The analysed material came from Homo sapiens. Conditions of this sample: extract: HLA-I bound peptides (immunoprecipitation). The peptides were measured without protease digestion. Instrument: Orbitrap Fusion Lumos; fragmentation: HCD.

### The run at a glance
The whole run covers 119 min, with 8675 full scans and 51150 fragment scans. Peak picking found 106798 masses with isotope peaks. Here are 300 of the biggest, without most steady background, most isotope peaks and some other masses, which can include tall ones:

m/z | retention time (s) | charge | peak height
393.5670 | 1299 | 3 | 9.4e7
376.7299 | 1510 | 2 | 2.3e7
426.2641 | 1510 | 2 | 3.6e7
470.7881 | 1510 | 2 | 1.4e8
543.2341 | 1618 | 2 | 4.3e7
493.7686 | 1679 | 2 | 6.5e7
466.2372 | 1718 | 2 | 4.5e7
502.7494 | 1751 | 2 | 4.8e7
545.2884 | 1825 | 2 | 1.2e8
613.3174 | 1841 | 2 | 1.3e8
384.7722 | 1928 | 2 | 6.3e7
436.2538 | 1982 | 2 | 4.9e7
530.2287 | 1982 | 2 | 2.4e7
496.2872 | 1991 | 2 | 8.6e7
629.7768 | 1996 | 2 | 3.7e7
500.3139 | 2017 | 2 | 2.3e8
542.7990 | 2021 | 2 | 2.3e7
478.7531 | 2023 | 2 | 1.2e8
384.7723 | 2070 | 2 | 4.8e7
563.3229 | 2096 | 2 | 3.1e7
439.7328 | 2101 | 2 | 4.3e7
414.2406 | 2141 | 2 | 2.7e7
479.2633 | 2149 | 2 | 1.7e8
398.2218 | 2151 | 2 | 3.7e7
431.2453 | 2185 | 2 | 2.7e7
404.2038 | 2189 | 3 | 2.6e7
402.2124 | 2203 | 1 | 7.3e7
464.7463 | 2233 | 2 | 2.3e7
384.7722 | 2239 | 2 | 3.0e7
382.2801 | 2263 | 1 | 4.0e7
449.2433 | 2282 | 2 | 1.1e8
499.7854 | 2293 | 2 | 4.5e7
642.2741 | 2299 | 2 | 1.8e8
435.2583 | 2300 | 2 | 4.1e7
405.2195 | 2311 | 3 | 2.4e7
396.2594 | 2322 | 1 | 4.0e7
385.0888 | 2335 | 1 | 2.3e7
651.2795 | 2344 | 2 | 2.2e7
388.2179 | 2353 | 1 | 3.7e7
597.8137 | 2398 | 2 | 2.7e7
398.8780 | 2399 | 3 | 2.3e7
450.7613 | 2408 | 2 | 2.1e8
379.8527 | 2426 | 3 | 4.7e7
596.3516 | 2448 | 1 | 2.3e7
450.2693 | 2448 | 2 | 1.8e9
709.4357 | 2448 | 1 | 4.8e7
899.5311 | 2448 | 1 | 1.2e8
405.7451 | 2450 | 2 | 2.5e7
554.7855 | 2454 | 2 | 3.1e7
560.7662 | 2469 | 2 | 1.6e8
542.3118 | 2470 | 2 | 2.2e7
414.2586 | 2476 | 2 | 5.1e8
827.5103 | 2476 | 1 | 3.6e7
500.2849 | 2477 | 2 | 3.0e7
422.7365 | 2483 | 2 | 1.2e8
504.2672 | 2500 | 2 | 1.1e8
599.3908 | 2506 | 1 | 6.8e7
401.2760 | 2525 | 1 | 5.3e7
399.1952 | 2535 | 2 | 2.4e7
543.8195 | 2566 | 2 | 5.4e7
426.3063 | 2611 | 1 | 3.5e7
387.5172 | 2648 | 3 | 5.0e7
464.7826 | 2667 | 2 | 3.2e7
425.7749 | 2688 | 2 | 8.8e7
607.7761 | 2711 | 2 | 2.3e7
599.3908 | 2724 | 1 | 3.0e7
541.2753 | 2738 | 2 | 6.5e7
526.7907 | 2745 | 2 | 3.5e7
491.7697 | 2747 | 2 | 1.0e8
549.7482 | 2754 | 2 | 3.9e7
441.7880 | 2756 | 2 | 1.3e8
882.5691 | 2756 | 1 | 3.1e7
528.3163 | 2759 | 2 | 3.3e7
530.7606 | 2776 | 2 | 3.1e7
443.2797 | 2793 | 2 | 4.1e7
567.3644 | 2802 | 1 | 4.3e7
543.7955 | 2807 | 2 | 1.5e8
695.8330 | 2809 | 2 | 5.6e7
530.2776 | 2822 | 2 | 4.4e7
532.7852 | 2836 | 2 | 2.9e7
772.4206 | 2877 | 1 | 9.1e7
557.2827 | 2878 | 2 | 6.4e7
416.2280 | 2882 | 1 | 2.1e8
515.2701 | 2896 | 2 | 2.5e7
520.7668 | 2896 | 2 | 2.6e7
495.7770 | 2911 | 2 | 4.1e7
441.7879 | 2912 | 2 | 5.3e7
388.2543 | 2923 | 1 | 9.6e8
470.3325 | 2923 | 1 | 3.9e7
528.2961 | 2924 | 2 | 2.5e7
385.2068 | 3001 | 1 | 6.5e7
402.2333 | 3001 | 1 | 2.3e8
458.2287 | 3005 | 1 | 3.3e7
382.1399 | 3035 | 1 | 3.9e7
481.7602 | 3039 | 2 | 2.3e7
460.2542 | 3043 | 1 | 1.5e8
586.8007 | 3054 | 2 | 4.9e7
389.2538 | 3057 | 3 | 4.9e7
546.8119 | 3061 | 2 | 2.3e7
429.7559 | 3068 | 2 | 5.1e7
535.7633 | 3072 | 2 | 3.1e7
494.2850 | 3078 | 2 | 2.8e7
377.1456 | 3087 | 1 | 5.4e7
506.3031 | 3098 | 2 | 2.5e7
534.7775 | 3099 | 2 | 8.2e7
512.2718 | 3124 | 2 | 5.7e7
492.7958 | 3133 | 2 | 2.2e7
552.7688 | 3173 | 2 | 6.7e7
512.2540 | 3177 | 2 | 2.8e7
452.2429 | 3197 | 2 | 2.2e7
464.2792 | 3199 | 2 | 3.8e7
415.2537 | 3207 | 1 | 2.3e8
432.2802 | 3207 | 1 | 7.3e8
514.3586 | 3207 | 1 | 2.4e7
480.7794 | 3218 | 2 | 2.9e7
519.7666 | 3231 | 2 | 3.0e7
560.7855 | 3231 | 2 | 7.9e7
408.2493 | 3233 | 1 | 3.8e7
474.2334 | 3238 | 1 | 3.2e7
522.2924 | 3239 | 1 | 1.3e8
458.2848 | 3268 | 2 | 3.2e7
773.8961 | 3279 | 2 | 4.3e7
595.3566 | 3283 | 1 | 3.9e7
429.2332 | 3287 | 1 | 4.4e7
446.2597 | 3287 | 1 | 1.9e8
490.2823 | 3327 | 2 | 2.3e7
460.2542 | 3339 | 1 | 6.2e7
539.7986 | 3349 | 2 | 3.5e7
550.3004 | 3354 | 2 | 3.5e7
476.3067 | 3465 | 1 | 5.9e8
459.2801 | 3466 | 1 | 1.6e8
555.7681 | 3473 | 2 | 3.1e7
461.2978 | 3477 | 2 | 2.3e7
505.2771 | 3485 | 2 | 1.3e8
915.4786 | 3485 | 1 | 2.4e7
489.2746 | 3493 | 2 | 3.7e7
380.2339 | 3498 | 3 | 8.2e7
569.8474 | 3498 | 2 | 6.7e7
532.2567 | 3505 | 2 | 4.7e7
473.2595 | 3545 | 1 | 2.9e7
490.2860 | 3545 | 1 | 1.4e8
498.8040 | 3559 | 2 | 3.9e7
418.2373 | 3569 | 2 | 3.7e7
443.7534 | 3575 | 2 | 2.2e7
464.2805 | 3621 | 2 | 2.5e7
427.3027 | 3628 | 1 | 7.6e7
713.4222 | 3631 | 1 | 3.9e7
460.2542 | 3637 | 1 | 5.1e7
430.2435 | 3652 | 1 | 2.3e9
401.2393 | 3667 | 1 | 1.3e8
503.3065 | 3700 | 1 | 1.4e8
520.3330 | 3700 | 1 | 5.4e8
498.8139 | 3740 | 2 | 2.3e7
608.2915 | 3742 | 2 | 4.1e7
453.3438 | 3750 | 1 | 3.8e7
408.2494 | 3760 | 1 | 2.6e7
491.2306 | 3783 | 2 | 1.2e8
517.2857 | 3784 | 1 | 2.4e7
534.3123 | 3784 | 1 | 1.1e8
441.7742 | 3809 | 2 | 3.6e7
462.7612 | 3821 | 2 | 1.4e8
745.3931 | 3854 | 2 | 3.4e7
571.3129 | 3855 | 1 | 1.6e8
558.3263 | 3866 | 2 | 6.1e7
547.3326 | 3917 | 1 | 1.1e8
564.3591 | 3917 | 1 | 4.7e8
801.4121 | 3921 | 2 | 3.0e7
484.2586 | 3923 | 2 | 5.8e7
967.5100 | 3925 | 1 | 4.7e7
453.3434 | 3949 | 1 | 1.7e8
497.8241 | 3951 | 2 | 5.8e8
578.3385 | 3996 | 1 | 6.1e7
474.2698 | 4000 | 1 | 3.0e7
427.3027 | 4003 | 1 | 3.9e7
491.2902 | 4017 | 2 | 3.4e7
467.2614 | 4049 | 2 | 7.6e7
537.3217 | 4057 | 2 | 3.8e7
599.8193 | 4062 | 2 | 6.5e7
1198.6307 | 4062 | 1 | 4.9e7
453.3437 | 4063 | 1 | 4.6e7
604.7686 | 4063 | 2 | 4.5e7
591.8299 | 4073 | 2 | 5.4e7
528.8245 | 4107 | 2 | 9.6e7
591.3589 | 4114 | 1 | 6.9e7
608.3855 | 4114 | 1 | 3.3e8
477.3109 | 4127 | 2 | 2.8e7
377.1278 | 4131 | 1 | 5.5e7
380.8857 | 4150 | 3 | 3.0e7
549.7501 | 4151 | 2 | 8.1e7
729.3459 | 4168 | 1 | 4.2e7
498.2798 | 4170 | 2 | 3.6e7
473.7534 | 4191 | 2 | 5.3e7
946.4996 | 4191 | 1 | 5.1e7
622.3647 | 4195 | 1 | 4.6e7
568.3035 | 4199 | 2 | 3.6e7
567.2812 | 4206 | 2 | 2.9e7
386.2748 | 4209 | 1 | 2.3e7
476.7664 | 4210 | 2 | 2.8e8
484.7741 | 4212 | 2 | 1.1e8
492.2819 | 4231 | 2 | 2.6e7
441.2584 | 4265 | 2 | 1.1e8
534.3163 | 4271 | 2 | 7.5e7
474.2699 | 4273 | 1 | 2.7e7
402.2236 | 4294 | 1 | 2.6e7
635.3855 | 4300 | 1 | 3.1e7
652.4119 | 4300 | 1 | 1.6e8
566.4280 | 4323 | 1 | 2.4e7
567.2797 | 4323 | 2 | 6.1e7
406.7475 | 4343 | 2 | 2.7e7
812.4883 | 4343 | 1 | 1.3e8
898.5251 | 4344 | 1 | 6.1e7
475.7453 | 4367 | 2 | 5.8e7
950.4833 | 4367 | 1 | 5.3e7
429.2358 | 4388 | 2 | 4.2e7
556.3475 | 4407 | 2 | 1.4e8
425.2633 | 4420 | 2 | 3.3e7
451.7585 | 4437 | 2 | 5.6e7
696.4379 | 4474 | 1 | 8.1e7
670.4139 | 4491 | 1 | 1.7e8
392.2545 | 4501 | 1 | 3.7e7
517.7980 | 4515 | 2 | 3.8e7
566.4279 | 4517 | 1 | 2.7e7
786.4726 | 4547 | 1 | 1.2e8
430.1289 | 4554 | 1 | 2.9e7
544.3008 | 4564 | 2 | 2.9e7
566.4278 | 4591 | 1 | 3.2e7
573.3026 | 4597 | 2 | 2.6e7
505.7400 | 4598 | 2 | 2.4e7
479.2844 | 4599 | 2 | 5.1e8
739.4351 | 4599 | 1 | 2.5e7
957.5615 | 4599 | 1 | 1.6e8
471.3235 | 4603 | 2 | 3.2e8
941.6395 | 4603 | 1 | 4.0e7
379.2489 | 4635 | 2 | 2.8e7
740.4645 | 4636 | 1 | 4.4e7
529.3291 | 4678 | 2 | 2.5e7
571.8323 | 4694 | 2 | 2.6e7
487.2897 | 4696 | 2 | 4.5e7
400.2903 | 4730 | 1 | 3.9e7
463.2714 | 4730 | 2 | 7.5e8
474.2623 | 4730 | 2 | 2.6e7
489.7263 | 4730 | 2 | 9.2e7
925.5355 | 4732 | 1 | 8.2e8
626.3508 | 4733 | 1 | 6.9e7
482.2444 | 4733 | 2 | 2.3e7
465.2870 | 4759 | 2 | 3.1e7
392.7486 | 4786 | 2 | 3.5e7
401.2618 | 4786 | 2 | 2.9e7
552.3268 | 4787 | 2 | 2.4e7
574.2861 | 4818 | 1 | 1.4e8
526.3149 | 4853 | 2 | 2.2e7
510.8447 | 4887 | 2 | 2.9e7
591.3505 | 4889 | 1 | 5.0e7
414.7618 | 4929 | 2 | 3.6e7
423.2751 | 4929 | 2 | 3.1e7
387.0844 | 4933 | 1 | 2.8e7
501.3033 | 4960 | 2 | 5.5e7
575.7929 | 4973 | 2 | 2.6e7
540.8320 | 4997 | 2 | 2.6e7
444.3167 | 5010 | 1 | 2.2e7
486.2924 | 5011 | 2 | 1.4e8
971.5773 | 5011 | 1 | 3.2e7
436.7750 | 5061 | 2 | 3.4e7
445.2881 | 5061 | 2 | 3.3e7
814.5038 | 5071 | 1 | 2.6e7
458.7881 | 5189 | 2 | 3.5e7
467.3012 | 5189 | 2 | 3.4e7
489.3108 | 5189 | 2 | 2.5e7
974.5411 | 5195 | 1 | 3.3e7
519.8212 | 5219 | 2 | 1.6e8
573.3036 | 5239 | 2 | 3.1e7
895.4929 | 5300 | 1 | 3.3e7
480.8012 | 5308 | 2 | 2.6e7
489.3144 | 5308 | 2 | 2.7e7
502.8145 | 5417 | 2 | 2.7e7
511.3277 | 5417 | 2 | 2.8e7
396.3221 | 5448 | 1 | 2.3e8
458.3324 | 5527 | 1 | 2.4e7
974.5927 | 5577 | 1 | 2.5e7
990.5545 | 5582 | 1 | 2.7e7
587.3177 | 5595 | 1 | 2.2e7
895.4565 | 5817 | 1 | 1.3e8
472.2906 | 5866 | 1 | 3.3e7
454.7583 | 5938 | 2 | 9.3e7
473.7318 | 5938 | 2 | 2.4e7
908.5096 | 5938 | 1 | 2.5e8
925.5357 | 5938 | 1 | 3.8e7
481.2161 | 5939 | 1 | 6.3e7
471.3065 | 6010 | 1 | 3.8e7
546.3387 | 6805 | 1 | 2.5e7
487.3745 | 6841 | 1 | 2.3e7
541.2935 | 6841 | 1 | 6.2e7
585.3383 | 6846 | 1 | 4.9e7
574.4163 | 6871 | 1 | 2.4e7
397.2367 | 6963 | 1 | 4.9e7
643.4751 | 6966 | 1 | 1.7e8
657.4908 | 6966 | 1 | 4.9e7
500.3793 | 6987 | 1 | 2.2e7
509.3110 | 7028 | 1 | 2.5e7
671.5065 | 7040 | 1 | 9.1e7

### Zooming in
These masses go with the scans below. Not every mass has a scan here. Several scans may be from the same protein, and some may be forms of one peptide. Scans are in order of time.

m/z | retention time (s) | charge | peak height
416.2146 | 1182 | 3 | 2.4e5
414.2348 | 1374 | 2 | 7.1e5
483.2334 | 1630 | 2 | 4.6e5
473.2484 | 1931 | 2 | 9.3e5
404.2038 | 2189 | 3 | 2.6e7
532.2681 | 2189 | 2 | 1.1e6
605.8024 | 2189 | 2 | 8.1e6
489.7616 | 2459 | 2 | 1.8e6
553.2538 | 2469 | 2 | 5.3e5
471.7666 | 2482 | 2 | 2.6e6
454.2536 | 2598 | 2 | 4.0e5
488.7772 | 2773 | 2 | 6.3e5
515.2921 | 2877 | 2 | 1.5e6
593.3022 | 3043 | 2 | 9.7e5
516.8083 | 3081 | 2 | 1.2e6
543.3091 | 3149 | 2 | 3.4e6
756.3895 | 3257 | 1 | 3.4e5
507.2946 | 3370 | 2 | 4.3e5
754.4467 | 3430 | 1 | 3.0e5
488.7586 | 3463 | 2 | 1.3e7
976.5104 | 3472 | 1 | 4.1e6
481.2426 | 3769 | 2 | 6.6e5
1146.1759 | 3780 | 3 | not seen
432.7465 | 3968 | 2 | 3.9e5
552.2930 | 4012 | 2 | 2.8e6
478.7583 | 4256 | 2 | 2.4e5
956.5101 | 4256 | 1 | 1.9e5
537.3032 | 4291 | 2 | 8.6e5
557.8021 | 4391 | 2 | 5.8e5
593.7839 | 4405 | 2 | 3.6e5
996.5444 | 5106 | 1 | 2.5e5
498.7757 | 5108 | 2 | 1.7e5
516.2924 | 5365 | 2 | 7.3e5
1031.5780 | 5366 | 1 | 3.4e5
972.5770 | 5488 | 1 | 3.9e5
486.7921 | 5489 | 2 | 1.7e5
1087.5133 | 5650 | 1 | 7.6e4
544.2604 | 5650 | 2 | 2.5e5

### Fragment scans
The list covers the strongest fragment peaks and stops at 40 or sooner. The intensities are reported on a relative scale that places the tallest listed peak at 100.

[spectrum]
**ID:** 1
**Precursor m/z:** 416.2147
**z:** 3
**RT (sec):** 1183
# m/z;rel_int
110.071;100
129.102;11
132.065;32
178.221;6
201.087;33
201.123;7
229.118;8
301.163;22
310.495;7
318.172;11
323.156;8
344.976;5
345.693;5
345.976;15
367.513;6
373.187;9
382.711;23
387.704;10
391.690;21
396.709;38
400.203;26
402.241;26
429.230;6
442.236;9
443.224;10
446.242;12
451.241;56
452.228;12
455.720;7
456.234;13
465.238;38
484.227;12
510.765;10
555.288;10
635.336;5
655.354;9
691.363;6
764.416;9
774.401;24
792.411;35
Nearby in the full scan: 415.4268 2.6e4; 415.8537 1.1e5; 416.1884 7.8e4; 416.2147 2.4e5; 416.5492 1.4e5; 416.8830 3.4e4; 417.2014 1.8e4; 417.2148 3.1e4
Sequences that fit:
- HPRATQTHVEA: strong, 90%
Interpreted peaks: [(110.07, "immonium H"), (201.09, "y2-18"), (201.12, "VE-28 internal"), (229.12, "VE internal"), (387.70, "b7-18^2"), (396.71, "b7^2"), (456.23, "b8-18^2"), (465.24, "b8^2"), (555.29, "y10^2"), (655.35, "PRATQT internal"), (691.36, "b6"), (764.42, "a7"), (774.40, "b7-18"), (792.41, "b7")]

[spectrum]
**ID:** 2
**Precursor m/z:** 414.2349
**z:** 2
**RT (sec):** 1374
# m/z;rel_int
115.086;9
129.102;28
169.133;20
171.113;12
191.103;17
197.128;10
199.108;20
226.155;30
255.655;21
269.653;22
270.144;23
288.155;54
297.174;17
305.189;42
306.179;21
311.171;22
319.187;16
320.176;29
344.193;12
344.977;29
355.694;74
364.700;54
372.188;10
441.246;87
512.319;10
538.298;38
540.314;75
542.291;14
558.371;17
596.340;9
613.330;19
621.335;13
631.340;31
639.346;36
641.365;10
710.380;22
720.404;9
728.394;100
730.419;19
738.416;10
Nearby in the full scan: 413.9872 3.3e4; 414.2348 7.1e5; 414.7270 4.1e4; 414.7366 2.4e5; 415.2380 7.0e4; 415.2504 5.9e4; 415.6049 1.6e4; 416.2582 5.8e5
Sequences that fit:
- VPKSGAPTA: very strong, 99%
Interpreted peaks: [(169.13, "a2"), (171.11, "PT-28 internal"), (191.10, "y2"), (197.13, "b2"), (199.11, "PT internal"), (226.16, "PK internal"), (270.14, "y3-18"), (288.16, "y3"), (319.19, "b7^2"), (344.19, "KSGA internal"), (355.69, "y8-18^2"), (364.70, "y8^2"), (441.25, "PKSGA internal"), (512.32, "a6"), (538.30, "PKSGAP internal"), (540.31, "b6"), (613.33, "y7-18"), (631.34, "y7"), (710.38, "y8-18"), (720.40, "b8-18"), (728.39, "y8"), (738.42, "b8")]

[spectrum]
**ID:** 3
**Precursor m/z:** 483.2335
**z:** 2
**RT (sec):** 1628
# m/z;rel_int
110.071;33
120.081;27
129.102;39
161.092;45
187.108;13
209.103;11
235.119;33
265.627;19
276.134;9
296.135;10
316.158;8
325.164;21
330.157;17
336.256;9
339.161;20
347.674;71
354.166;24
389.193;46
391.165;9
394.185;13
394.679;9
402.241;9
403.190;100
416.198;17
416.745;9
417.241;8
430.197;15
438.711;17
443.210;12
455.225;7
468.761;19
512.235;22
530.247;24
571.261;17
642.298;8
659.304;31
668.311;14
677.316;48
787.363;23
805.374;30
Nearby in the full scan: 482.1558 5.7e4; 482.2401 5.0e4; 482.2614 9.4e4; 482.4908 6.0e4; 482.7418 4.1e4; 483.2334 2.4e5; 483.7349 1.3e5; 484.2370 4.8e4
Sequences that fit:
- HPHASFQAA: very strong, 99%
Interpreted peaks: [(110.07, "immonium H"), (120.08, "immonium F"), (161.09, "y2"), (209.10, "HA internal"), (235.12, "b2"), (265.63, "b5^2"), (276.13, "FQ internal"), (296.14, "HAS internal"), (330.16, "b6-18^2"), (339.16, "b6^2"), (354.17, "b3-18"), (394.19, "b7-18^2"), (394.68, "b7-17^2"), (403.19, "b7^2"), (430.20, "b8-17^2"), (438.71, "b8^2"), (512.24, "b5-18"), (530.25, "b5"), (659.30, "b6-18"), (668.31, "PHASFQ internal"), (677.32, "b6"), (787.36, "b7-18"), (805.37, "b7")]

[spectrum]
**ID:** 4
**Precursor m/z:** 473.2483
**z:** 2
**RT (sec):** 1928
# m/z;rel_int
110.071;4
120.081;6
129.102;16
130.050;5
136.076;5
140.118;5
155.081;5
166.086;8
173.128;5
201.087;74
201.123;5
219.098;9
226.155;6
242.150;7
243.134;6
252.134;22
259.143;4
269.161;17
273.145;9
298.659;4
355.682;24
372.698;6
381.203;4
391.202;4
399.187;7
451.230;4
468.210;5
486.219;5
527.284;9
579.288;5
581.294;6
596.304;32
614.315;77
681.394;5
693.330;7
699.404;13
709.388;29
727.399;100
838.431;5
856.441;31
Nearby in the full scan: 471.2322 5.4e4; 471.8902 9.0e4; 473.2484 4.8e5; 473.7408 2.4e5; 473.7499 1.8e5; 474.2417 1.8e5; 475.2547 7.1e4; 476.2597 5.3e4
Sequences that fit:
- KPTEASIEA: very strong, 99%
Interpreted peaks: [(173.13, "SI-28 internal"), (201.09, "y2-18"), (201.12, "SI internal"), (219.10, "y2"), (226.16, "b2"), (243.13, "IE internal"), (298.66, "b6-18^2"), (399.19, "PTEA internal"), (486.22, "PTEAS internal"), (527.28, "b5"), (596.30, "b6-18"), (614.32, "b6"), (699.40, "a7"), (709.39, "b7-18"), (727.40, "b7"), (838.43, "b8-18"), (856.44, "b8")]

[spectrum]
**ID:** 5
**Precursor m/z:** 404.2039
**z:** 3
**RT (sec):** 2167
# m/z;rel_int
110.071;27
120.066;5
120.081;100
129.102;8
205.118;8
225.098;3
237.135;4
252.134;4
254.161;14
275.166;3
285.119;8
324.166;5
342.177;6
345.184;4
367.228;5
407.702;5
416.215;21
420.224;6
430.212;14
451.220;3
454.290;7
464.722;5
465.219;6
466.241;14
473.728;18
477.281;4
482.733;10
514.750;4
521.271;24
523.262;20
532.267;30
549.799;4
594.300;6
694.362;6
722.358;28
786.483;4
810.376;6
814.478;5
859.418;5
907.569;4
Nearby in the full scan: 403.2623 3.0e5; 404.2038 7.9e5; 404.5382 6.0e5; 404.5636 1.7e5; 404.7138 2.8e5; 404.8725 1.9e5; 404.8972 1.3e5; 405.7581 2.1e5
Sequences that fit:
- FPRPDQQHSV: strong, 90%
Interpreted peaks: [(110.07, "immonium H"), (120.08, "immonium F"), (205.12, "y2"), (225.10, "HS internal"), (254.16, "PR internal"), (324.17, "y3-18"), (342.18, "y3"), (466.24, "PRPD internal"), (523.26, "y9-18^2"), (532.27, "y9^2"), (594.30, "PRPDQ internal"), (722.36, "PRPDQQ internal"), (810.38, "y7")]

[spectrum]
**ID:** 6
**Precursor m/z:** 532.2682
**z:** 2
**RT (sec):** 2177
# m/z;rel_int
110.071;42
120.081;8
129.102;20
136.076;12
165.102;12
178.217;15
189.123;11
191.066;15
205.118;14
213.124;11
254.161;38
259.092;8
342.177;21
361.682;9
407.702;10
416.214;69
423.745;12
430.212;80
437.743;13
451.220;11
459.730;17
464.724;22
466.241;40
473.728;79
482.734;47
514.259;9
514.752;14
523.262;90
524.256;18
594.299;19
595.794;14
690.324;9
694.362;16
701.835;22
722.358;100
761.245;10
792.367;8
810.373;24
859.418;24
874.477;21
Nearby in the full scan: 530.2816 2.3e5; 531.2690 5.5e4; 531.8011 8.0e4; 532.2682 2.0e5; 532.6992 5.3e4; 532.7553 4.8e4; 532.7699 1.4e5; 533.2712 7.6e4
Relative to scan 5, this peptide measures about 147.07 Da lighter. Shared peaks include that scan's y2, y3 and y7.
Sequences that fit:
- PRPDQQHSV: very strong, 99%
Interpreted peaks: [(110.07, "immonium H"), (205.12, "y2"), (254.16, "b2"), (342.18, "y3"), (361.68, "b6^2"), (430.21, "b7^2"), (464.72, "b8-18^2"), (466.24, "b4"), (473.73, "b8^2"), (523.26, "precursor-18^2"), (594.30, "b5"), (694.36, "a6"), (722.36, "b6"), (792.37, "y7-18"), (810.37, "y7"), (859.42, "b7")]

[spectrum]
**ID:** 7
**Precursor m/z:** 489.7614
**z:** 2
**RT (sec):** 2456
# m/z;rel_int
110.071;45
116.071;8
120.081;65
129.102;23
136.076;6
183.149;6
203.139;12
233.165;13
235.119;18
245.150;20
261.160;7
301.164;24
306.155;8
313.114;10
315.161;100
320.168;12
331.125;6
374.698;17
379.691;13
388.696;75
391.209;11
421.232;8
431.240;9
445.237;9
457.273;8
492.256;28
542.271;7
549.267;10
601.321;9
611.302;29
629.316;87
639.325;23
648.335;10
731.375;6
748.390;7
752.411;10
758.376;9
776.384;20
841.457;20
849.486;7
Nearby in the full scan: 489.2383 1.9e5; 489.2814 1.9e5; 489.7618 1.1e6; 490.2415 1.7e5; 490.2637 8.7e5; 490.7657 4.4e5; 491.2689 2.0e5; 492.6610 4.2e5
Sequences that fit:
- HPISGHFIA: very strong, 99%
Interpreted peaks: [(110.07, "immonium H"), (120.08, "immonium F"), (203.14, "y2"), (233.17, "FI-28 internal"), (235.12, "b2"), (261.16, "FI internal"), (306.16, "b6-18^2"), (315.16, "b6^2"), (379.69, "b7-18^2"), (388.70, "b7^2"), (421.23, "y8^2"), (445.24, "b8^2"), (492.26, "b5"), (601.32, "a6"), (611.30, "b6-18"), (629.32, "b6"), (639.33, "PISGHF internal"), (748.39, "a7"), (758.38, "b7-18"), (776.38, "b7"), (841.46, "y8")]

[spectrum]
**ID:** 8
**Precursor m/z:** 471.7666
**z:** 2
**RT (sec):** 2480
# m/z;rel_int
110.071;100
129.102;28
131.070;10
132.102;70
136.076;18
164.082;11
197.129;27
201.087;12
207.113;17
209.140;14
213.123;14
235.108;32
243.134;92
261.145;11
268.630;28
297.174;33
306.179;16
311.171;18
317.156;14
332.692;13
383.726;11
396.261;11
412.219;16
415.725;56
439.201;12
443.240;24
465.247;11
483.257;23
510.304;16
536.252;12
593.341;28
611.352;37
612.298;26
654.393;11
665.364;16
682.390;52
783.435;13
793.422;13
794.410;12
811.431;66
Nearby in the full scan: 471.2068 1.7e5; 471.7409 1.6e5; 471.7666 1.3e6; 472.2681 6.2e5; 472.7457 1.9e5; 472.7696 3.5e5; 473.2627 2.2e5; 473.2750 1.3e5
Sequences that fit:
- KAPVNTAEL: very strong, 99%
Interpreted peaks: [(132.10, "y1"), (197.13, "PV internal"), (201.09, "AE internal"), (243.13, "y2-18"), (261.15, "y2"), (297.17, "b6-18^2"), (306.18, "b6^2"), (311.17, "PVN internal"), (332.69, "b7-18^2"), (396.26, "b4"), (412.22, "PVNT internal"), (483.26, "PVNTA internal"), (510.30, "b5"), (593.34, "b6-18"), (611.35, "b6"), (612.30, "PVNTAE internal"), (654.39, "a7"), (665.36, "b7-17"), (682.39, "b7"), (783.44, "a8"), (793.42, "b8-18"), (794.41, "b8-17"), (811.43, "b8")]

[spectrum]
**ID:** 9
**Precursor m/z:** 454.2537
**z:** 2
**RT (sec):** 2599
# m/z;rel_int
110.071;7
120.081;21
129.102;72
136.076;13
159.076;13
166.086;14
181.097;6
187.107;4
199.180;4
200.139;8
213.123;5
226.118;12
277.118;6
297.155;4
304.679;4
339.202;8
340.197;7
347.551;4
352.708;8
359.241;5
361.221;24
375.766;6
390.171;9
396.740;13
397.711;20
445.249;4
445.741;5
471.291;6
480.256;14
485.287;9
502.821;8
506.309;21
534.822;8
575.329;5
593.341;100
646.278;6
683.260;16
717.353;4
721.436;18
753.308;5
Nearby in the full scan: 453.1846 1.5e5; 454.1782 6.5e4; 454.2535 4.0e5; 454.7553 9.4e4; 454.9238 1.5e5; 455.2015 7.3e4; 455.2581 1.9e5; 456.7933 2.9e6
Sequences that fit:
- DAKSFARI: very strong, 99%
Interpreted peaks: [(120.08, "immonium F"), (159.08, "a2"), (200.14, "AK internal"), (297.16, "b3-18"), (352.71, "y6-17^2"), (359.24, "y3"), (361.22, "y6^2"), (396.74, "y7^2"), (445.25, "precursor-18^2"), (445.74, "precursor-17^2"), (506.31, "y4"), (575.33, "y5-18"), (593.34, "y5"), (721.44, "y6")]

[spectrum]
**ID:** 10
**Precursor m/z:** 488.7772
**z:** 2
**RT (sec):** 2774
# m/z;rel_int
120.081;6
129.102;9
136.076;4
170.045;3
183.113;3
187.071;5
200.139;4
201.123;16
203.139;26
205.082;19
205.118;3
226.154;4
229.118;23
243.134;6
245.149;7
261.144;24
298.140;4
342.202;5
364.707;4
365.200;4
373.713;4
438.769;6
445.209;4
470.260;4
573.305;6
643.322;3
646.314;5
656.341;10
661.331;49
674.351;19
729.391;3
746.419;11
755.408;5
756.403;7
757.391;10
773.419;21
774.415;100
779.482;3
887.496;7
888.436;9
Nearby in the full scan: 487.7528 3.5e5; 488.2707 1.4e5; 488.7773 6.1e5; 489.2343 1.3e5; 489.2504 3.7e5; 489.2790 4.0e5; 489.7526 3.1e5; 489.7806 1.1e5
Sequences that fit:
- KPYTNGIIA: very strong, 99%
Interpreted peaks: [(136.08, "immonium Y"), (203.14, "y2"), (226.15, "b2"), (470.26, "y5-17"), (643.32, "b6-18"), (661.33, "b6"), (746.42, "a7"), (756.40, "b7-18"), (757.39, "b7-17"), (774.42, "b7"), (887.50, "b8")]

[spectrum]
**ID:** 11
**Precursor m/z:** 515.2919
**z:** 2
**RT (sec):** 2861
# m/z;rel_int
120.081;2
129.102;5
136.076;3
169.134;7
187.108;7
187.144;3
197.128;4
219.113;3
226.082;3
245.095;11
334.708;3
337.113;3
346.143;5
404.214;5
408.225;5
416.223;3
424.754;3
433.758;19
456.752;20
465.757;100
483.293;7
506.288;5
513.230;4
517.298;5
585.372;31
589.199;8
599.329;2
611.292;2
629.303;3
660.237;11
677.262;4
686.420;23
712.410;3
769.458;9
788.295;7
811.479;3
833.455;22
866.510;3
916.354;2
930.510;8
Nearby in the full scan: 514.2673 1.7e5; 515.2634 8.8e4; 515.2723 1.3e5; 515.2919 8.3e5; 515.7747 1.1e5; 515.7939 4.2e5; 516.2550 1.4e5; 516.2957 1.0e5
Sequences that fit:
- VPM[Oxidation]TPLRTV: very strong, 99%
Interpreted peaks: [(169.13, "a2"), (197.13, "b2"), (245.10, "PM[Oxidation] internal"), (334.71, "y6-18^2"), (346.14, "PM[Oxidation]T internal"), (408.23, "y7-18^2"), (433.76, "y8-64^2"), (456.75, "b8^2"), (465.76, "y8^2"), (483.29, "precursor-64^2"), (506.29, "precursor-18^2"), (585.37, "y5"), (686.42, "y6"), (769.46, "y7-64"), (833.46, "y7"), (866.51, "y8-64"), (930.51, "y8")]

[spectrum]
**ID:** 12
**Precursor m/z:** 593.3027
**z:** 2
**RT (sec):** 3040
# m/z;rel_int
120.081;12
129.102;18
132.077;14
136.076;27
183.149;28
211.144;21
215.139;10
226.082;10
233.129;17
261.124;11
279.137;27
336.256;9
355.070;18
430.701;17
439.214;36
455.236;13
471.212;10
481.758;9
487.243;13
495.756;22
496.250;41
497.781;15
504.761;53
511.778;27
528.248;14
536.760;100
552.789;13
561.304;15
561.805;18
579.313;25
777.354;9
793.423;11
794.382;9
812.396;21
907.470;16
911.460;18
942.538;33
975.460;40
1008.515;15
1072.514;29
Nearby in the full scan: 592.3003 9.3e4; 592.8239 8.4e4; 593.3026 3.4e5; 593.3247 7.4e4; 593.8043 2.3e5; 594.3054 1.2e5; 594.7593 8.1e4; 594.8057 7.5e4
Sequences that fit:
- LPYKQYNM[Oxidation]L: very strong, 99%
Interpreted peaks: [(136.08, "immonium Y"), (183.15, "a2"), (211.14, "b2"), (215.14, "y2-64"), (279.14, "y2"), (504.76, "y8-64^2"), (528.25, "y8-17^2"), (536.76, "y8^2"), (561.30, "precursor-64^2"), (561.81, "precursor-64^2+i"), (793.42, "b6"), (794.38, "PYKQYN internal"), (812.40, "y6"), (907.47, "b7"), (911.46, "y7-64"), (975.46, "y7"), (1008.52, "y8-64"), (1072.51, "y8")]

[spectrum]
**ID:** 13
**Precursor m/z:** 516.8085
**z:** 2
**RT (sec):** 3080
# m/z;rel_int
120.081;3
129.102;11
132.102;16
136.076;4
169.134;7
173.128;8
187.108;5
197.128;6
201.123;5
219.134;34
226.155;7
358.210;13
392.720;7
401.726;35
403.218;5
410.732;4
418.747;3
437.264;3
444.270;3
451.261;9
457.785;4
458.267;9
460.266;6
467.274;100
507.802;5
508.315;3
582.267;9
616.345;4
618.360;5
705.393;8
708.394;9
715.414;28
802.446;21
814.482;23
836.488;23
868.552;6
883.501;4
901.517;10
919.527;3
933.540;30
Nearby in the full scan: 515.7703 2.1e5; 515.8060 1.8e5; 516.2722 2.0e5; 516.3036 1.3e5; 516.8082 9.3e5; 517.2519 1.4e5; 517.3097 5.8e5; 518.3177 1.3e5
Sequences that fit:
- VPKKFDVSI: very strong, 99%
Interpreted peaks: [(120.08, "immonium F"), (132.10, "y1"), (169.13, "a2"), (187.11, "VS internal"), (197.13, "b2"), (201.12, "y2-18"), (219.13, "y2"), (226.16, "PK internal"), (358.21, "b6^2"), (418.75, "y7^2"), (451.26, "b8^2"), (458.27, "y8-18^2"), (467.27, "y8^2"), (507.80, "precursor-18^2"), (616.35, "PKKFD internal"), (708.39, "y6"), (715.41, "b6"), (814.48, "b7"), (836.49, "y7"), (883.50, "b8-18"), (901.52, "b8"), (933.54, "y8")]

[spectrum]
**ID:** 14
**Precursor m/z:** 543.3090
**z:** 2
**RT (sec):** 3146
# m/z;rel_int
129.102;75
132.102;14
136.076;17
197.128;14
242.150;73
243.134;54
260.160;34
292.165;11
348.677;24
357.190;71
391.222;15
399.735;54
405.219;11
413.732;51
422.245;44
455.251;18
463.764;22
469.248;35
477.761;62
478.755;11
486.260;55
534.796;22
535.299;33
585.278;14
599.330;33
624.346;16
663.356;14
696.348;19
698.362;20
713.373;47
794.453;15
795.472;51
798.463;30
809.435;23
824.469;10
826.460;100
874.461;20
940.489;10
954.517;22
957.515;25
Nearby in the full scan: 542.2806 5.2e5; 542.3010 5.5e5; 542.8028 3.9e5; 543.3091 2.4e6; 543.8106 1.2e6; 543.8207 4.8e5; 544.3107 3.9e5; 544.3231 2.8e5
Sequences that fit:
- KYGLHNIQI: very strong, 99%
Interpreted peaks: [(132.10, "y1"), (136.08, "immonium Y"), (242.15, "y2-18"), (243.13, "y2-17"), (260.16, "y2"), (292.17, "b2"), (348.68, "b6-17^2"), (357.19, "b6^2"), (405.22, "b7-17^2"), (413.73, "b7^2"), (469.25, "b8-17^2"), (477.76, "b8^2"), (534.80, "precursor-17^2"), (599.33, "b5"), (624.35, "y5"), (696.35, "b6-17"), (713.37, "b6"), (794.45, "y7"), (798.46, "a7"), (809.44, "b7-17"), (826.46, "b7"), (940.49, "y8-17"), (954.52, "b8"), (957.52, "y8")]

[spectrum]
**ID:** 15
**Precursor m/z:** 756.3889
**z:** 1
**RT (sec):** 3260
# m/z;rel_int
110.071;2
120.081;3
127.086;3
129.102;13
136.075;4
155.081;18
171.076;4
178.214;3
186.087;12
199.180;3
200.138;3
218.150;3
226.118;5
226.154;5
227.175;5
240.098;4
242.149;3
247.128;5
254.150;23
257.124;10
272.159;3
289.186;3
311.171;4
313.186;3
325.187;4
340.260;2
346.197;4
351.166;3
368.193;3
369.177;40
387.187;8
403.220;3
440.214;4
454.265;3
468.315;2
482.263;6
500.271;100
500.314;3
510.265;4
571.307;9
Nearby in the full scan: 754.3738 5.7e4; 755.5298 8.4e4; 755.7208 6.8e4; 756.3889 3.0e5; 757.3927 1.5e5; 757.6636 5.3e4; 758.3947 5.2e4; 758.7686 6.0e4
Sequences that fit:
- NAAPGVDL: very strong, 99%
Interpreted peaks: [(127.09, "PG-28 internal"), (155.08, "PG internal"), (186.09, "b2"), (226.12, "APG internal"), (247.13, "y2"), (254.15, "PGV internal"), (257.12, "b3"), (325.19, "APGV internal"), (346.20, "y3"), (369.18, "PGVD internal"), (403.22, "y4"), (482.26, "y5-18"), (500.27, "y5"), (510.27, "b6"), (571.31, "y6")]

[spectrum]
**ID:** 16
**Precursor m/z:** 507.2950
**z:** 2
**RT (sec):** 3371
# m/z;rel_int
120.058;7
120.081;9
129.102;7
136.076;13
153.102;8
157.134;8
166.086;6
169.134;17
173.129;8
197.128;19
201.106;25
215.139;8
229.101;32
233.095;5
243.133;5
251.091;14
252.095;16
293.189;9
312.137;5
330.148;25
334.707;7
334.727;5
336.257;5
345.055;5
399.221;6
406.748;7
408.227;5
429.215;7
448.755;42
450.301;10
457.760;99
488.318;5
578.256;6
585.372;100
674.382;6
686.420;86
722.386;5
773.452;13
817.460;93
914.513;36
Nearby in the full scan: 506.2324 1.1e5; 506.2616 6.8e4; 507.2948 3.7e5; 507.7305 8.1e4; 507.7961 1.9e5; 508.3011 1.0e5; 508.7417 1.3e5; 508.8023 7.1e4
Relative to scan 11, this peptide measures about 15.99 Da lighter. Recurring here: scan 11's b2, y5 and y6. Moved by the same mass, divided by the ion's charge: that scan's b8^2 to 448.76, y7 to 817.46, y8 to 914.51, y8^2 to 457.76.
Sequences that fit:
- VPMTPLRTV: very strong, 99%
Interpreted peaks: [(169.13, "a2"), (197.13, "b2"), (201.11, "PM-28 internal"), (229.10, "PM internal"), (233.10, "MT internal"), (293.19, "y5^2"), (312.14, "PMT-18 internal"), (330.15, "PMT internal"), (334.71, "y6-18^2"), (429.22, "b4"), (448.76, "b8^2"), (457.76, "y8^2"), (488.32, "y4"), (585.37, "y5"), (686.42, "y6"), (817.46, "y7"), (914.51, "y8")]

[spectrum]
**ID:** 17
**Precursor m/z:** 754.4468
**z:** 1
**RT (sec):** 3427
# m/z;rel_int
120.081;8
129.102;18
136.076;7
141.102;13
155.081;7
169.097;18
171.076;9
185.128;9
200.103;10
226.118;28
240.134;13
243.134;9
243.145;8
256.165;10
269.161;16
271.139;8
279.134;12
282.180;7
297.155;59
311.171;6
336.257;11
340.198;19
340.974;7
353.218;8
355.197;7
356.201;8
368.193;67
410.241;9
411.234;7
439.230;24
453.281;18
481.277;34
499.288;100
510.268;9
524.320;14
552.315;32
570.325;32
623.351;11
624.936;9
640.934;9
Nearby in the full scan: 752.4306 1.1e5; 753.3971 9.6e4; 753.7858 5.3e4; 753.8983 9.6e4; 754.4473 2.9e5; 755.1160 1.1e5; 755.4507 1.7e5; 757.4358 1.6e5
Sequences that fit:
- ALAPQAAL: very weak, 35%
- LAAPGAALA: very weak, 30%
- LAPAGAAAL: very weak, 20%
- none of these: very weak, 15%
Interpreted peaks (first sequence): [(185.13, "b2"), (256.17, "b3"), (271.14, "QAA internal"), (282.18, "LAP internal"), (297.16, "APQ internal"), (353.22, "b4"), (368.19, "APQA internal"), (410.24, "LAPQ internal"), (453.28, "a5"), (481.28, "b5"), (499.29, "y5"), (524.32, "a6"), (552.32, "b6"), (570.33, "y6"), (623.35, "b7")]

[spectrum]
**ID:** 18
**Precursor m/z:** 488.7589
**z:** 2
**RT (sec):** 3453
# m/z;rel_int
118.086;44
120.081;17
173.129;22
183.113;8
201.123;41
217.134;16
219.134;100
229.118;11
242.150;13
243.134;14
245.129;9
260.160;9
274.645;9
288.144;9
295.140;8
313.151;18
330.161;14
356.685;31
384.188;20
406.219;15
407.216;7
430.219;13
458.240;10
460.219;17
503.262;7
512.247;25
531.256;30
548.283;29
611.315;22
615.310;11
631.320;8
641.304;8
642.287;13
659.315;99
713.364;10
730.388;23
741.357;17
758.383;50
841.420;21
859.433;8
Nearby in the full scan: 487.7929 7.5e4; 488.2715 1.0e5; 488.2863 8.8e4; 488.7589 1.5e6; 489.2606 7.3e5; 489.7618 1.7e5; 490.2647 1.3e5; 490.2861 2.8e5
Sequences that fit:
- FPSQAQVTV: strong, 90%
- PFSQAQVTV: very weak, 10%
Interpreted peaks (first sequence): [(118.09, "y1"), (120.08, "immonium F"), (201.12, "y2-18"), (217.13, "a2"), (219.13, "y2"), (245.13, "b2"), (295.14, "PSQ-18 internal"), (313.15, "PSQ internal"), (384.19, "PSQA internal"), (460.22, "b4"), (503.26, "a5"), (512.25, "PSQAQ internal"), (531.26, "b5"), (611.32, "PSQAQV internal"), (631.32, "a6"), (641.30, "b6-18"), (642.29, "b6-17"), (659.32, "b6"), (730.39, "a7"), (741.36, "b7-17"), (758.38, "b7"), (841.42, "b8-18"), (859.43, "b8")]

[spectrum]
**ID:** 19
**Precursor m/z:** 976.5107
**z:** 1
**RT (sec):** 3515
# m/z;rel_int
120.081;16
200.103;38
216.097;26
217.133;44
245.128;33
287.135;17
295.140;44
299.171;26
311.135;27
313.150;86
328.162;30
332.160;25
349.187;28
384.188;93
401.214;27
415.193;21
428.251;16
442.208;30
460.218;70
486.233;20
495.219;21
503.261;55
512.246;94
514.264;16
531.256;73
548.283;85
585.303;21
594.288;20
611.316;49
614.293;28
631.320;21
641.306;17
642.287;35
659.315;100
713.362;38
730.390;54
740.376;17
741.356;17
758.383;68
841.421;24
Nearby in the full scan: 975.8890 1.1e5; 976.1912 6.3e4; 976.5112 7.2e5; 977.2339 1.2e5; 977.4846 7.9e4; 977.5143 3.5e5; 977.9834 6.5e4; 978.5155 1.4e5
The same neutral mass as scan 18, at another charge. The peaks in common include scan 18's b2, b4, b5, b6 and b7.
Sequences that fit:
- FPSQAQVTV: very strong, 99%
Interpreted peaks: [(120.08, "immonium F"), (217.13, "a2"), (245.13, "b2"), (287.14, "SQA internal"), (295.14, "PSQ-18 internal"), (299.17, "AQV internal"), (313.15, "PSQ internal"), (328.16, "QAQ internal"), (332.16, "b3"), (384.19, "PSQA internal"), (415.19, "SQAQ internal"), (428.25, "y4-18"), (442.21, "b4-18"), (460.22, "b4"), (503.26, "a5"), (512.25, "PSQAQ internal"), (531.26, "b5"), (611.32, "PSQAQV internal"), (631.32, "a6"), (641.31, "b6-18"), (642.29, "b6-17"), (659.32, "b6"), (730.39, "a7"), (740.38, "b7-18"), (741.36, "b7-17"), (758.38, "b7"), (841.42, "b8-18")]

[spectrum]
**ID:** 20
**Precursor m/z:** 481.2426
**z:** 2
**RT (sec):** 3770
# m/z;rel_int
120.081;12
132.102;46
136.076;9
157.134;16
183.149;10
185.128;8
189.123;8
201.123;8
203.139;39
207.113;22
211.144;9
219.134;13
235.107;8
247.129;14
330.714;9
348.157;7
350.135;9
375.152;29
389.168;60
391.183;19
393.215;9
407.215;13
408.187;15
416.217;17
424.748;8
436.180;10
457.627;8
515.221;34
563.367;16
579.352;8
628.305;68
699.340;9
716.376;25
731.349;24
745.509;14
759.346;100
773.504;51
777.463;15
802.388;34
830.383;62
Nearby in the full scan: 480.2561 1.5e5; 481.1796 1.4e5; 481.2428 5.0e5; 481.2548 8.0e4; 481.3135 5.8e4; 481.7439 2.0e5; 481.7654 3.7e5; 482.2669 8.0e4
Sequences that fit:
- DARGDIMAI: very strong, 98%
Interpreted peaks: [(132.10, "y1"), (185.13, "y2-18"), (203.14, "y2"), (515.22, "b5"), (628.31, "b6"), (731.35, "a7"), (759.35, "b7"), (802.39, "a8"), (830.38, "b8")]

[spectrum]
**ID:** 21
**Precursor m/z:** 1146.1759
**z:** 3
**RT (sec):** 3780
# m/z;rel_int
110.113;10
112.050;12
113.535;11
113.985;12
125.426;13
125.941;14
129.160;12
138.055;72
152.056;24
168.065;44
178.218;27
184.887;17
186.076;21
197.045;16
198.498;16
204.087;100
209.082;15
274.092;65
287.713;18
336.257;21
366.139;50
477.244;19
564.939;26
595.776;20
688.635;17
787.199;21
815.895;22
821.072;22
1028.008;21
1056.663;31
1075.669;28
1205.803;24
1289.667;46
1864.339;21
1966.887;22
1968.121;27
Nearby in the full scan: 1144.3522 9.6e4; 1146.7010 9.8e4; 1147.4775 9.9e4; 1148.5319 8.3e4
Sequences that fit: no confident match

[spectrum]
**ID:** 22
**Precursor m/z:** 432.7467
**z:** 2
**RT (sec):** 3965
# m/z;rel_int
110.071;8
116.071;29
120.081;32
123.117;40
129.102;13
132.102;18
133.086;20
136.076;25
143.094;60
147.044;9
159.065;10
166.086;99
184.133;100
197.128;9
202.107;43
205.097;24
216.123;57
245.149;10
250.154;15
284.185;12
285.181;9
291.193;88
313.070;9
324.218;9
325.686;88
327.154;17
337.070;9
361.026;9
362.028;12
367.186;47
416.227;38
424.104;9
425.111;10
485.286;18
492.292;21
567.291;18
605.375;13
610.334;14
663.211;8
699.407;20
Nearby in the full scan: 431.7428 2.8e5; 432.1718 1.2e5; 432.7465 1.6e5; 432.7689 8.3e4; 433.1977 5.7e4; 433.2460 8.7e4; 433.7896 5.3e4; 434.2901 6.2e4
Sequences that fit: no confident match

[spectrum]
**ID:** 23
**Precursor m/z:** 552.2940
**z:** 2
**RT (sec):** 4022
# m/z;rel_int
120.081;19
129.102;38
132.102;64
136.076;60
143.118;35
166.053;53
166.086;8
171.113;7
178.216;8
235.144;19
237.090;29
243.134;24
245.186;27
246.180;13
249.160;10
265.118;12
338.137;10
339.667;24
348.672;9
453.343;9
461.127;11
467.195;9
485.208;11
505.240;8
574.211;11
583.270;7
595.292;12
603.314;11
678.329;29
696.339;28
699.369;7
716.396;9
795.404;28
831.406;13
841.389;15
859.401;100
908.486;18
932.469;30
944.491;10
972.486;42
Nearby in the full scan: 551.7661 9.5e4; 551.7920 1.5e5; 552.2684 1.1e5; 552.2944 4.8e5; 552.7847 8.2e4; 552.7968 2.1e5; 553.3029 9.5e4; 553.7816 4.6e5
Sequences that fit:
- KYGM[Oxidation]VTYLL: very strong, 99%
Interpreted peaks: [(132.10, "y1"), (136.08, "immonium Y"), (245.19, "y2"), (265.12, "TY internal"), (339.67, "b6-18^2"), (348.67, "b6^2"), (467.20, "YGM[Oxidation]V internal"), (595.29, "b5"), (678.33, "b6-18"), (696.34, "b6"), (795.40, "b7-64"), (831.41, "a7"), (841.39, "b7-18"), (859.40, "b7"), (908.49, "b8-64"), (944.49, "a8"), (972.49, "b8")]

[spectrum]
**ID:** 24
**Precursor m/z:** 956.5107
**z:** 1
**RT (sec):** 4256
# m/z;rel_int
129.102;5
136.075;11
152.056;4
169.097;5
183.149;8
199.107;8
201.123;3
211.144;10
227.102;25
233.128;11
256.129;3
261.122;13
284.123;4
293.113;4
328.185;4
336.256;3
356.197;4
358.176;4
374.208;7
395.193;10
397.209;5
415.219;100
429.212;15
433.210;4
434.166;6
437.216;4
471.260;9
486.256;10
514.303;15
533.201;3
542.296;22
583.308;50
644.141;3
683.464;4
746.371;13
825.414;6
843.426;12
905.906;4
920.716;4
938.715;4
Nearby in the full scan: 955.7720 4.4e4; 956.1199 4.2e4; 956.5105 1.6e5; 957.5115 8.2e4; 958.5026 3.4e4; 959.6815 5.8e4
Sequences that fit:
- LPYPAPEGI: very strong, 99%
Interpreted peaks: [(136.08, "immonium Y"), (169.10, "PA internal"), (183.15, "a2"), (199.11, "PE-28 internal"), (211.14, "b2"), (227.10, "PE internal"), (233.13, "PY-28 internal"), (261.12, "PY internal"), (284.12, "PEG internal"), (358.18, "PYP internal"), (374.21, "b3"), (395.19, "PAPE internal"), (397.21, "y4-18"), (415.22, "y4"), (429.21, "PYPA internal"), (471.26, "b4"), (486.26, "y5"), (514.30, "a5"), (542.30, "b5"), (583.31, "y6"), (746.37, "y7"), (825.41, "b8"), (843.43, "y8")]

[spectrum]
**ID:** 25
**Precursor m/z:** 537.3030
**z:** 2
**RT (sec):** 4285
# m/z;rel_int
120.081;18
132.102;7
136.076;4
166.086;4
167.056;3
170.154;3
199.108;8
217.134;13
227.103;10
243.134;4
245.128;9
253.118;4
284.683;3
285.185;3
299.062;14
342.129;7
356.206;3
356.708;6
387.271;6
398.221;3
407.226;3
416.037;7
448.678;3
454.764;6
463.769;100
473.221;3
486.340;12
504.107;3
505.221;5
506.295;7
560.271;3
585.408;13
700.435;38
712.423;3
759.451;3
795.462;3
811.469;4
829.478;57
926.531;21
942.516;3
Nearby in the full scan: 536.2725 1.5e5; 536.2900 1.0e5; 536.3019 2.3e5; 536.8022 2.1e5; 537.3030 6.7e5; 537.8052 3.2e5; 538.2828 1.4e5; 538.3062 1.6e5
Sequences that fit:
- FPEDVVRVI: very strong, 99%
Interpreted peaks: [(120.08, "immonium F"), (132.10, "y1"), (199.11, "PE-28 internal"), (217.13, "a2"), (227.10, "PE internal"), (245.13, "b2"), (342.13, "PED internal"), (387.27, "y3"), (454.76, "y8-18^2"), (463.77, "y8^2"), (486.34, "y4"), (585.41, "y5"), (700.44, "y6"), (811.47, "y7-18"), (829.48, "y7"), (926.53, "y8")]

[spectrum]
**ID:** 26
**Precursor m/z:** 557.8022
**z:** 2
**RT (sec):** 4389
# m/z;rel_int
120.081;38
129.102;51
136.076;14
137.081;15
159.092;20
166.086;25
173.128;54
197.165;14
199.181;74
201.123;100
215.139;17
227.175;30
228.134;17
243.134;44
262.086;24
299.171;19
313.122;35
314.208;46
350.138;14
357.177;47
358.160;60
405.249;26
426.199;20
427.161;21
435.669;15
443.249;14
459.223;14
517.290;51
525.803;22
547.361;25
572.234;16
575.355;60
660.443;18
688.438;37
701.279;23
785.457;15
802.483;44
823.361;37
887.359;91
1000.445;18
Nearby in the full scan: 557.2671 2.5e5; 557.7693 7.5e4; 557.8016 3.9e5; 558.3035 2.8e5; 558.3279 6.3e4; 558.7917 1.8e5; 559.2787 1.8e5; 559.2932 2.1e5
Sequences that fit:
- KYLGIINM[Oxidation]F: very strong, 99%
Interpreted peaks: [(120.08, "immonium F"), (136.08, "immonium Y"), (166.09, "y1"), (313.12, "y2"), (405.25, "b3"), (427.16, "y3"), (525.80, "precursor-64^2"), (547.36, "a5"), (575.36, "b5"), (660.44, "a6"), (688.44, "b6"), (785.46, "b7-17"), (802.48, "b7")]

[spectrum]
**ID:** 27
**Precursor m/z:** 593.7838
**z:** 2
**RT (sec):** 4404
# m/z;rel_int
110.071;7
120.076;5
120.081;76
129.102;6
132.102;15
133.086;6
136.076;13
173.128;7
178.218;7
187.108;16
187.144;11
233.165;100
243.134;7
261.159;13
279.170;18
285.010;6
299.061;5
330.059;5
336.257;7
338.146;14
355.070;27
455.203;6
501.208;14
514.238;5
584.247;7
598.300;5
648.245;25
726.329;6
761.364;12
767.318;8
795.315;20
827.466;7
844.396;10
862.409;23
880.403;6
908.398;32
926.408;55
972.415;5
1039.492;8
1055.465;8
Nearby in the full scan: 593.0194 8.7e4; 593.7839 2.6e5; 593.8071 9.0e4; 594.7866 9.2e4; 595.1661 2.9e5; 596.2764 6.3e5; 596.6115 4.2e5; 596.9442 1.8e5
Sequences that fit:
- FIAEHYM[Oxidation]FL: very strong, 99%
Interpreted peaks: [(110.07, "immonium H"), (120.08, "immonium F"), (132.10, "y1"), (136.08, "immonium Y"), (233.17, "a2"), (261.16, "b2"), (279.17, "y2"), (338.15, "AEH internal"), (501.21, "AEHY internal"), (598.30, "b5"), (726.33, "y5"), (761.36, "b6"), (844.40, "b7-64"), (862.41, "y7-64"), (880.40, "a7"), (908.40, "b7"), (926.41, "y7"), (1039.49, "y8"), (1055.47, "b8")]

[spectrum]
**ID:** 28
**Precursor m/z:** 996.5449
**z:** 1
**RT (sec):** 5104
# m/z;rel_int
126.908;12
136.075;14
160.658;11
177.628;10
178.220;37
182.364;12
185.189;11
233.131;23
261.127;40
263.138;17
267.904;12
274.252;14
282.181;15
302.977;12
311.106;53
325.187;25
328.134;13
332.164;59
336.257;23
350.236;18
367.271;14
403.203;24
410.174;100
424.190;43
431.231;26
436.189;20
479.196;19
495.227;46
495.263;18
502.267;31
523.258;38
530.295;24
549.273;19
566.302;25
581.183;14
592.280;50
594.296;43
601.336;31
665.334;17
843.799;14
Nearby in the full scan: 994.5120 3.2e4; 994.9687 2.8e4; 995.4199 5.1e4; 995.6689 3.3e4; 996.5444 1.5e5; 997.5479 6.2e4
Sequences that fit:
- VYM[Oxidation]LAASLL: very strong, 99%
Interpreted peaks: [(136.08, "immonium Y"), (263.14, "b2"), (332.16, "M[Oxidation]LA internal"), (403.20, "M[Oxidation]LAA internal"), (410.17, "b3"), (424.19, "YM[Oxidation]L internal"), (495.23, "YM[Oxidation]LA internal"), (495.26, "a4"), (523.26, "b4"), (530.30, "b5-64"), (566.30, "a5"), (594.30, "b5"), (601.34, "b6-64"), (665.33, "b6")]

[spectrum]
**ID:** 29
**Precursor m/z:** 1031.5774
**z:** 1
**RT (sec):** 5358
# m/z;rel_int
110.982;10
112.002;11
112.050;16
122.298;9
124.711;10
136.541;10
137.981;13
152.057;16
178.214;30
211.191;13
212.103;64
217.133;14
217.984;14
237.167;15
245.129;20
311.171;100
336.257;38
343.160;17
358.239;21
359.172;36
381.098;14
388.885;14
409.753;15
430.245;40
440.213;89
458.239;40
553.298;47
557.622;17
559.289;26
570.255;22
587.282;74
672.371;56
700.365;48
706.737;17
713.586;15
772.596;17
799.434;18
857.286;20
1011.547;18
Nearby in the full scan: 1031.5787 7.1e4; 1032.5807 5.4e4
Sequences that fit:
- FPNVEIVTI: very strong, 99%
Interpreted peaks: [(217.13, "a2"), (245.13, "b2"), (311.17, "PNV internal"), (343.16, "NVE internal"), (359.17, "b3"), (430.25, "a4"), (440.21, "PNVE internal"), (458.24, "b4"), (553.30, "PNVEI internal"), (559.29, "a5"), (570.26, "b5-17"), (587.28, "b5"), (672.37, "a6"), (700.37, "b6"), (799.43, "b7")]

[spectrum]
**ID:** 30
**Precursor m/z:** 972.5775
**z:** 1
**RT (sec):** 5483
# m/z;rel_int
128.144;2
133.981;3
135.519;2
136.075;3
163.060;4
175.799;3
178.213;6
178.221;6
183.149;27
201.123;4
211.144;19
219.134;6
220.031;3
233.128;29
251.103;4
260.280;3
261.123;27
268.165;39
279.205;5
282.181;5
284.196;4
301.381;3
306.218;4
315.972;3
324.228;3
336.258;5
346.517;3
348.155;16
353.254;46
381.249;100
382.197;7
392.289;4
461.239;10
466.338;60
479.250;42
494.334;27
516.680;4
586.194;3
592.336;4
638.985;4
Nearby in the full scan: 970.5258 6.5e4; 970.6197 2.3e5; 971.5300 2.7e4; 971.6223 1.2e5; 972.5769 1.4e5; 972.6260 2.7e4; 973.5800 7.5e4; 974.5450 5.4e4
Sequences that fit:
- LPIGIPYSI: very strong, 99%
Interpreted peaks: [(136.08, "immonium Y"), (183.15, "a2"), (201.12, "y2-18"), (211.14, "b2"), (219.13, "y2"), (233.13, "PY-28 internal"), (251.10, "YS internal"), (261.12, "PY internal"), (268.17, "PIG internal"), (284.20, "IGI internal"), (324.23, "b3"), (348.16, "PYS internal"), (353.25, "a4"), (381.25, "b4"), (382.20, "y3"), (461.24, "y4-18"), (466.34, "a5"), (479.25, "y4"), (494.33, "b5"), (592.34, "y5")]

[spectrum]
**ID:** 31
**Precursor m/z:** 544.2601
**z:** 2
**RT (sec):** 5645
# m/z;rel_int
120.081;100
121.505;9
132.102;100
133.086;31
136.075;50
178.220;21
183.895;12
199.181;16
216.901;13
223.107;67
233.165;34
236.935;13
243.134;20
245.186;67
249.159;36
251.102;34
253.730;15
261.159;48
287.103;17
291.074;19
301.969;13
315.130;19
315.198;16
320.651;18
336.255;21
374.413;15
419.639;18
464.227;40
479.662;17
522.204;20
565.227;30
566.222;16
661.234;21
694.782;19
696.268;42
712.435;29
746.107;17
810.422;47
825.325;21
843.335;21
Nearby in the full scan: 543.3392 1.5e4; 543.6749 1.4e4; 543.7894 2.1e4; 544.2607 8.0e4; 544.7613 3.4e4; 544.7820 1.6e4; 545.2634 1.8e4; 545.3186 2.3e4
Sequences that fit:
- SYADQMFLL: very strong, 99%
Interpreted peaks: [(120.08, "immonium F"), (132.10, "y1"), (136.08, "immonium Y"), (223.11, "a2"), (233.17, "FL-28 internal"), (245.19, "y2"), (251.10, "b2"), (261.16, "FL internal"), (315.13, "ADQ internal"), (522.20, "DQMF internal"), (565.23, "b5"), (696.27, "b6"), (825.33, "b7-18"), (843.34, "b7")]

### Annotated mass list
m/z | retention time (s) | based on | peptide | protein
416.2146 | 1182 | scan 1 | HPRATQTHVEA | HEATR5B
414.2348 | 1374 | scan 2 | VPKSGAPTA | DOCK8
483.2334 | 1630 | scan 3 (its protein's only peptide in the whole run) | HPHASFQAA | HLX (rests on one peptide)
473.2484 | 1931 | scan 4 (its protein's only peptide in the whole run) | KPTEASIEA | SDAD1 (rests on one peptide)
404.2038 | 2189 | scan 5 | FPRPDQQHSV | CETP
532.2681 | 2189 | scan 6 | PRPDQQHSV | CETP
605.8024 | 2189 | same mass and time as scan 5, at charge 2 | FPRPDQQHSV | CETP
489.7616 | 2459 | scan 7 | HPISGHFIA | DEGS1
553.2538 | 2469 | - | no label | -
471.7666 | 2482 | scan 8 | KAPVNTAEL | BCCIP
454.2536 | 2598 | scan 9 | DAKSFARI | ALDH4A1
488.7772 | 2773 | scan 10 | KPYTNGIIA | GPAT4
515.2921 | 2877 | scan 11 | VPM[Oxidation]TPLRTV | BCCIP
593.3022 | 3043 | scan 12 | LPYKQYNM[Oxidation]L | DOCK8
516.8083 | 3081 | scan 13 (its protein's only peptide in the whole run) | VPKKFDVSI | USP13 (rests on one peptide)
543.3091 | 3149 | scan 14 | KYGLHNIQI | CETP
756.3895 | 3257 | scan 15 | NAAPGVDL | KRT10 (or a close relative), a contaminant
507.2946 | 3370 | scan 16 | VPMTPLRTV | BCCIP
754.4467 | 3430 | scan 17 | ALAPQAAL (only a guess) | -
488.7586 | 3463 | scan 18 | FPSQAQVTV | CETP
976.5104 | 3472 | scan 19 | FPSQAQVTV | CETP
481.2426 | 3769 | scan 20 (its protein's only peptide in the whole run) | DARGDIMAI | SLC23A1 (rests on one peptide)
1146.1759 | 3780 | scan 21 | no label | -
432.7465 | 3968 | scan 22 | no label | -
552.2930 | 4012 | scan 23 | KYGM[Oxidation]VTYLL | GPAT4
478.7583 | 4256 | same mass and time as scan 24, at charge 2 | LPYPAPEGI | BCOR
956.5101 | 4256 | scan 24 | LPYPAPEGI | BCOR
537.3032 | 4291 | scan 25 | FPEDVVRVI | FGD2
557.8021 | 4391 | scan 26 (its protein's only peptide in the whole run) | KYLGIINM[Oxidation]F | C2CD5 (rests on one peptide)
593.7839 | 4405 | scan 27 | FIAEHYM[Oxidation]FL | DEGS1
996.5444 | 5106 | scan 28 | VYM[Oxidation]LAASLL | DEGS1
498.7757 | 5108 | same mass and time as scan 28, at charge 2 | VYM[Oxidation]LAASLL | DEGS1
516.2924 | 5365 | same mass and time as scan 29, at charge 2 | FPNVEIVTI | BCOR
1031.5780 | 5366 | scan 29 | FPNVEIVTI | BCOR
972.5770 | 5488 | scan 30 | LPIGIPYSI | DEGS1
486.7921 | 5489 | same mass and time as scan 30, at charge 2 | LPIGIPYSI | DEGS1
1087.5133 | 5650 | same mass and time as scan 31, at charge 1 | SYADQMFLL | TRPC4AP
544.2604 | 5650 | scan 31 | SYADQMFLL | TRPC4AP

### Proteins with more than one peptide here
- Scans 2 and 12: 2 peptides of Dedicator of cytokinesis protein 8 (DOCK8, Q8NF50). These scans cover residues 865-873 and 1280-1288 of its 2099 residues.
- Scans 5, 6, 14, 18 and 19: 4 peptides of Cholesteryl ester transfer protein (CETP, P11597). These scans cover residues 73-81, 332-340 and 367-376 of its 493 residues.
- Scans 7, 27, 28 and 30: 4 peptides of Sphingolipid delta(4)-desaturase DES1 (DEGS1, O15121). These scans cover residues 114-122, 210-218 and 223-237 of its 323 residues.
- Scans 8, 11 and 16: 2 peptides of BRCA2 and CDKN1A-interacting protein (BCCIP, Q9P287). These scans cover residues 84-92 and 285-293 of its 314 residues.
- Scans 10 and 23: 2 peptides of Glycerol-3-phosphate acyltransferase 4 (GPAT4, Q86UL3). These scans cover residues 74-82 and 365-373 of its 456 residues.
- Scans 24 and 29: 2 peptides of BCL-6 corepressor (BCOR, Q6W2J9). These scans cover residues 658-666 and 1684-1692 of its 1755 residues.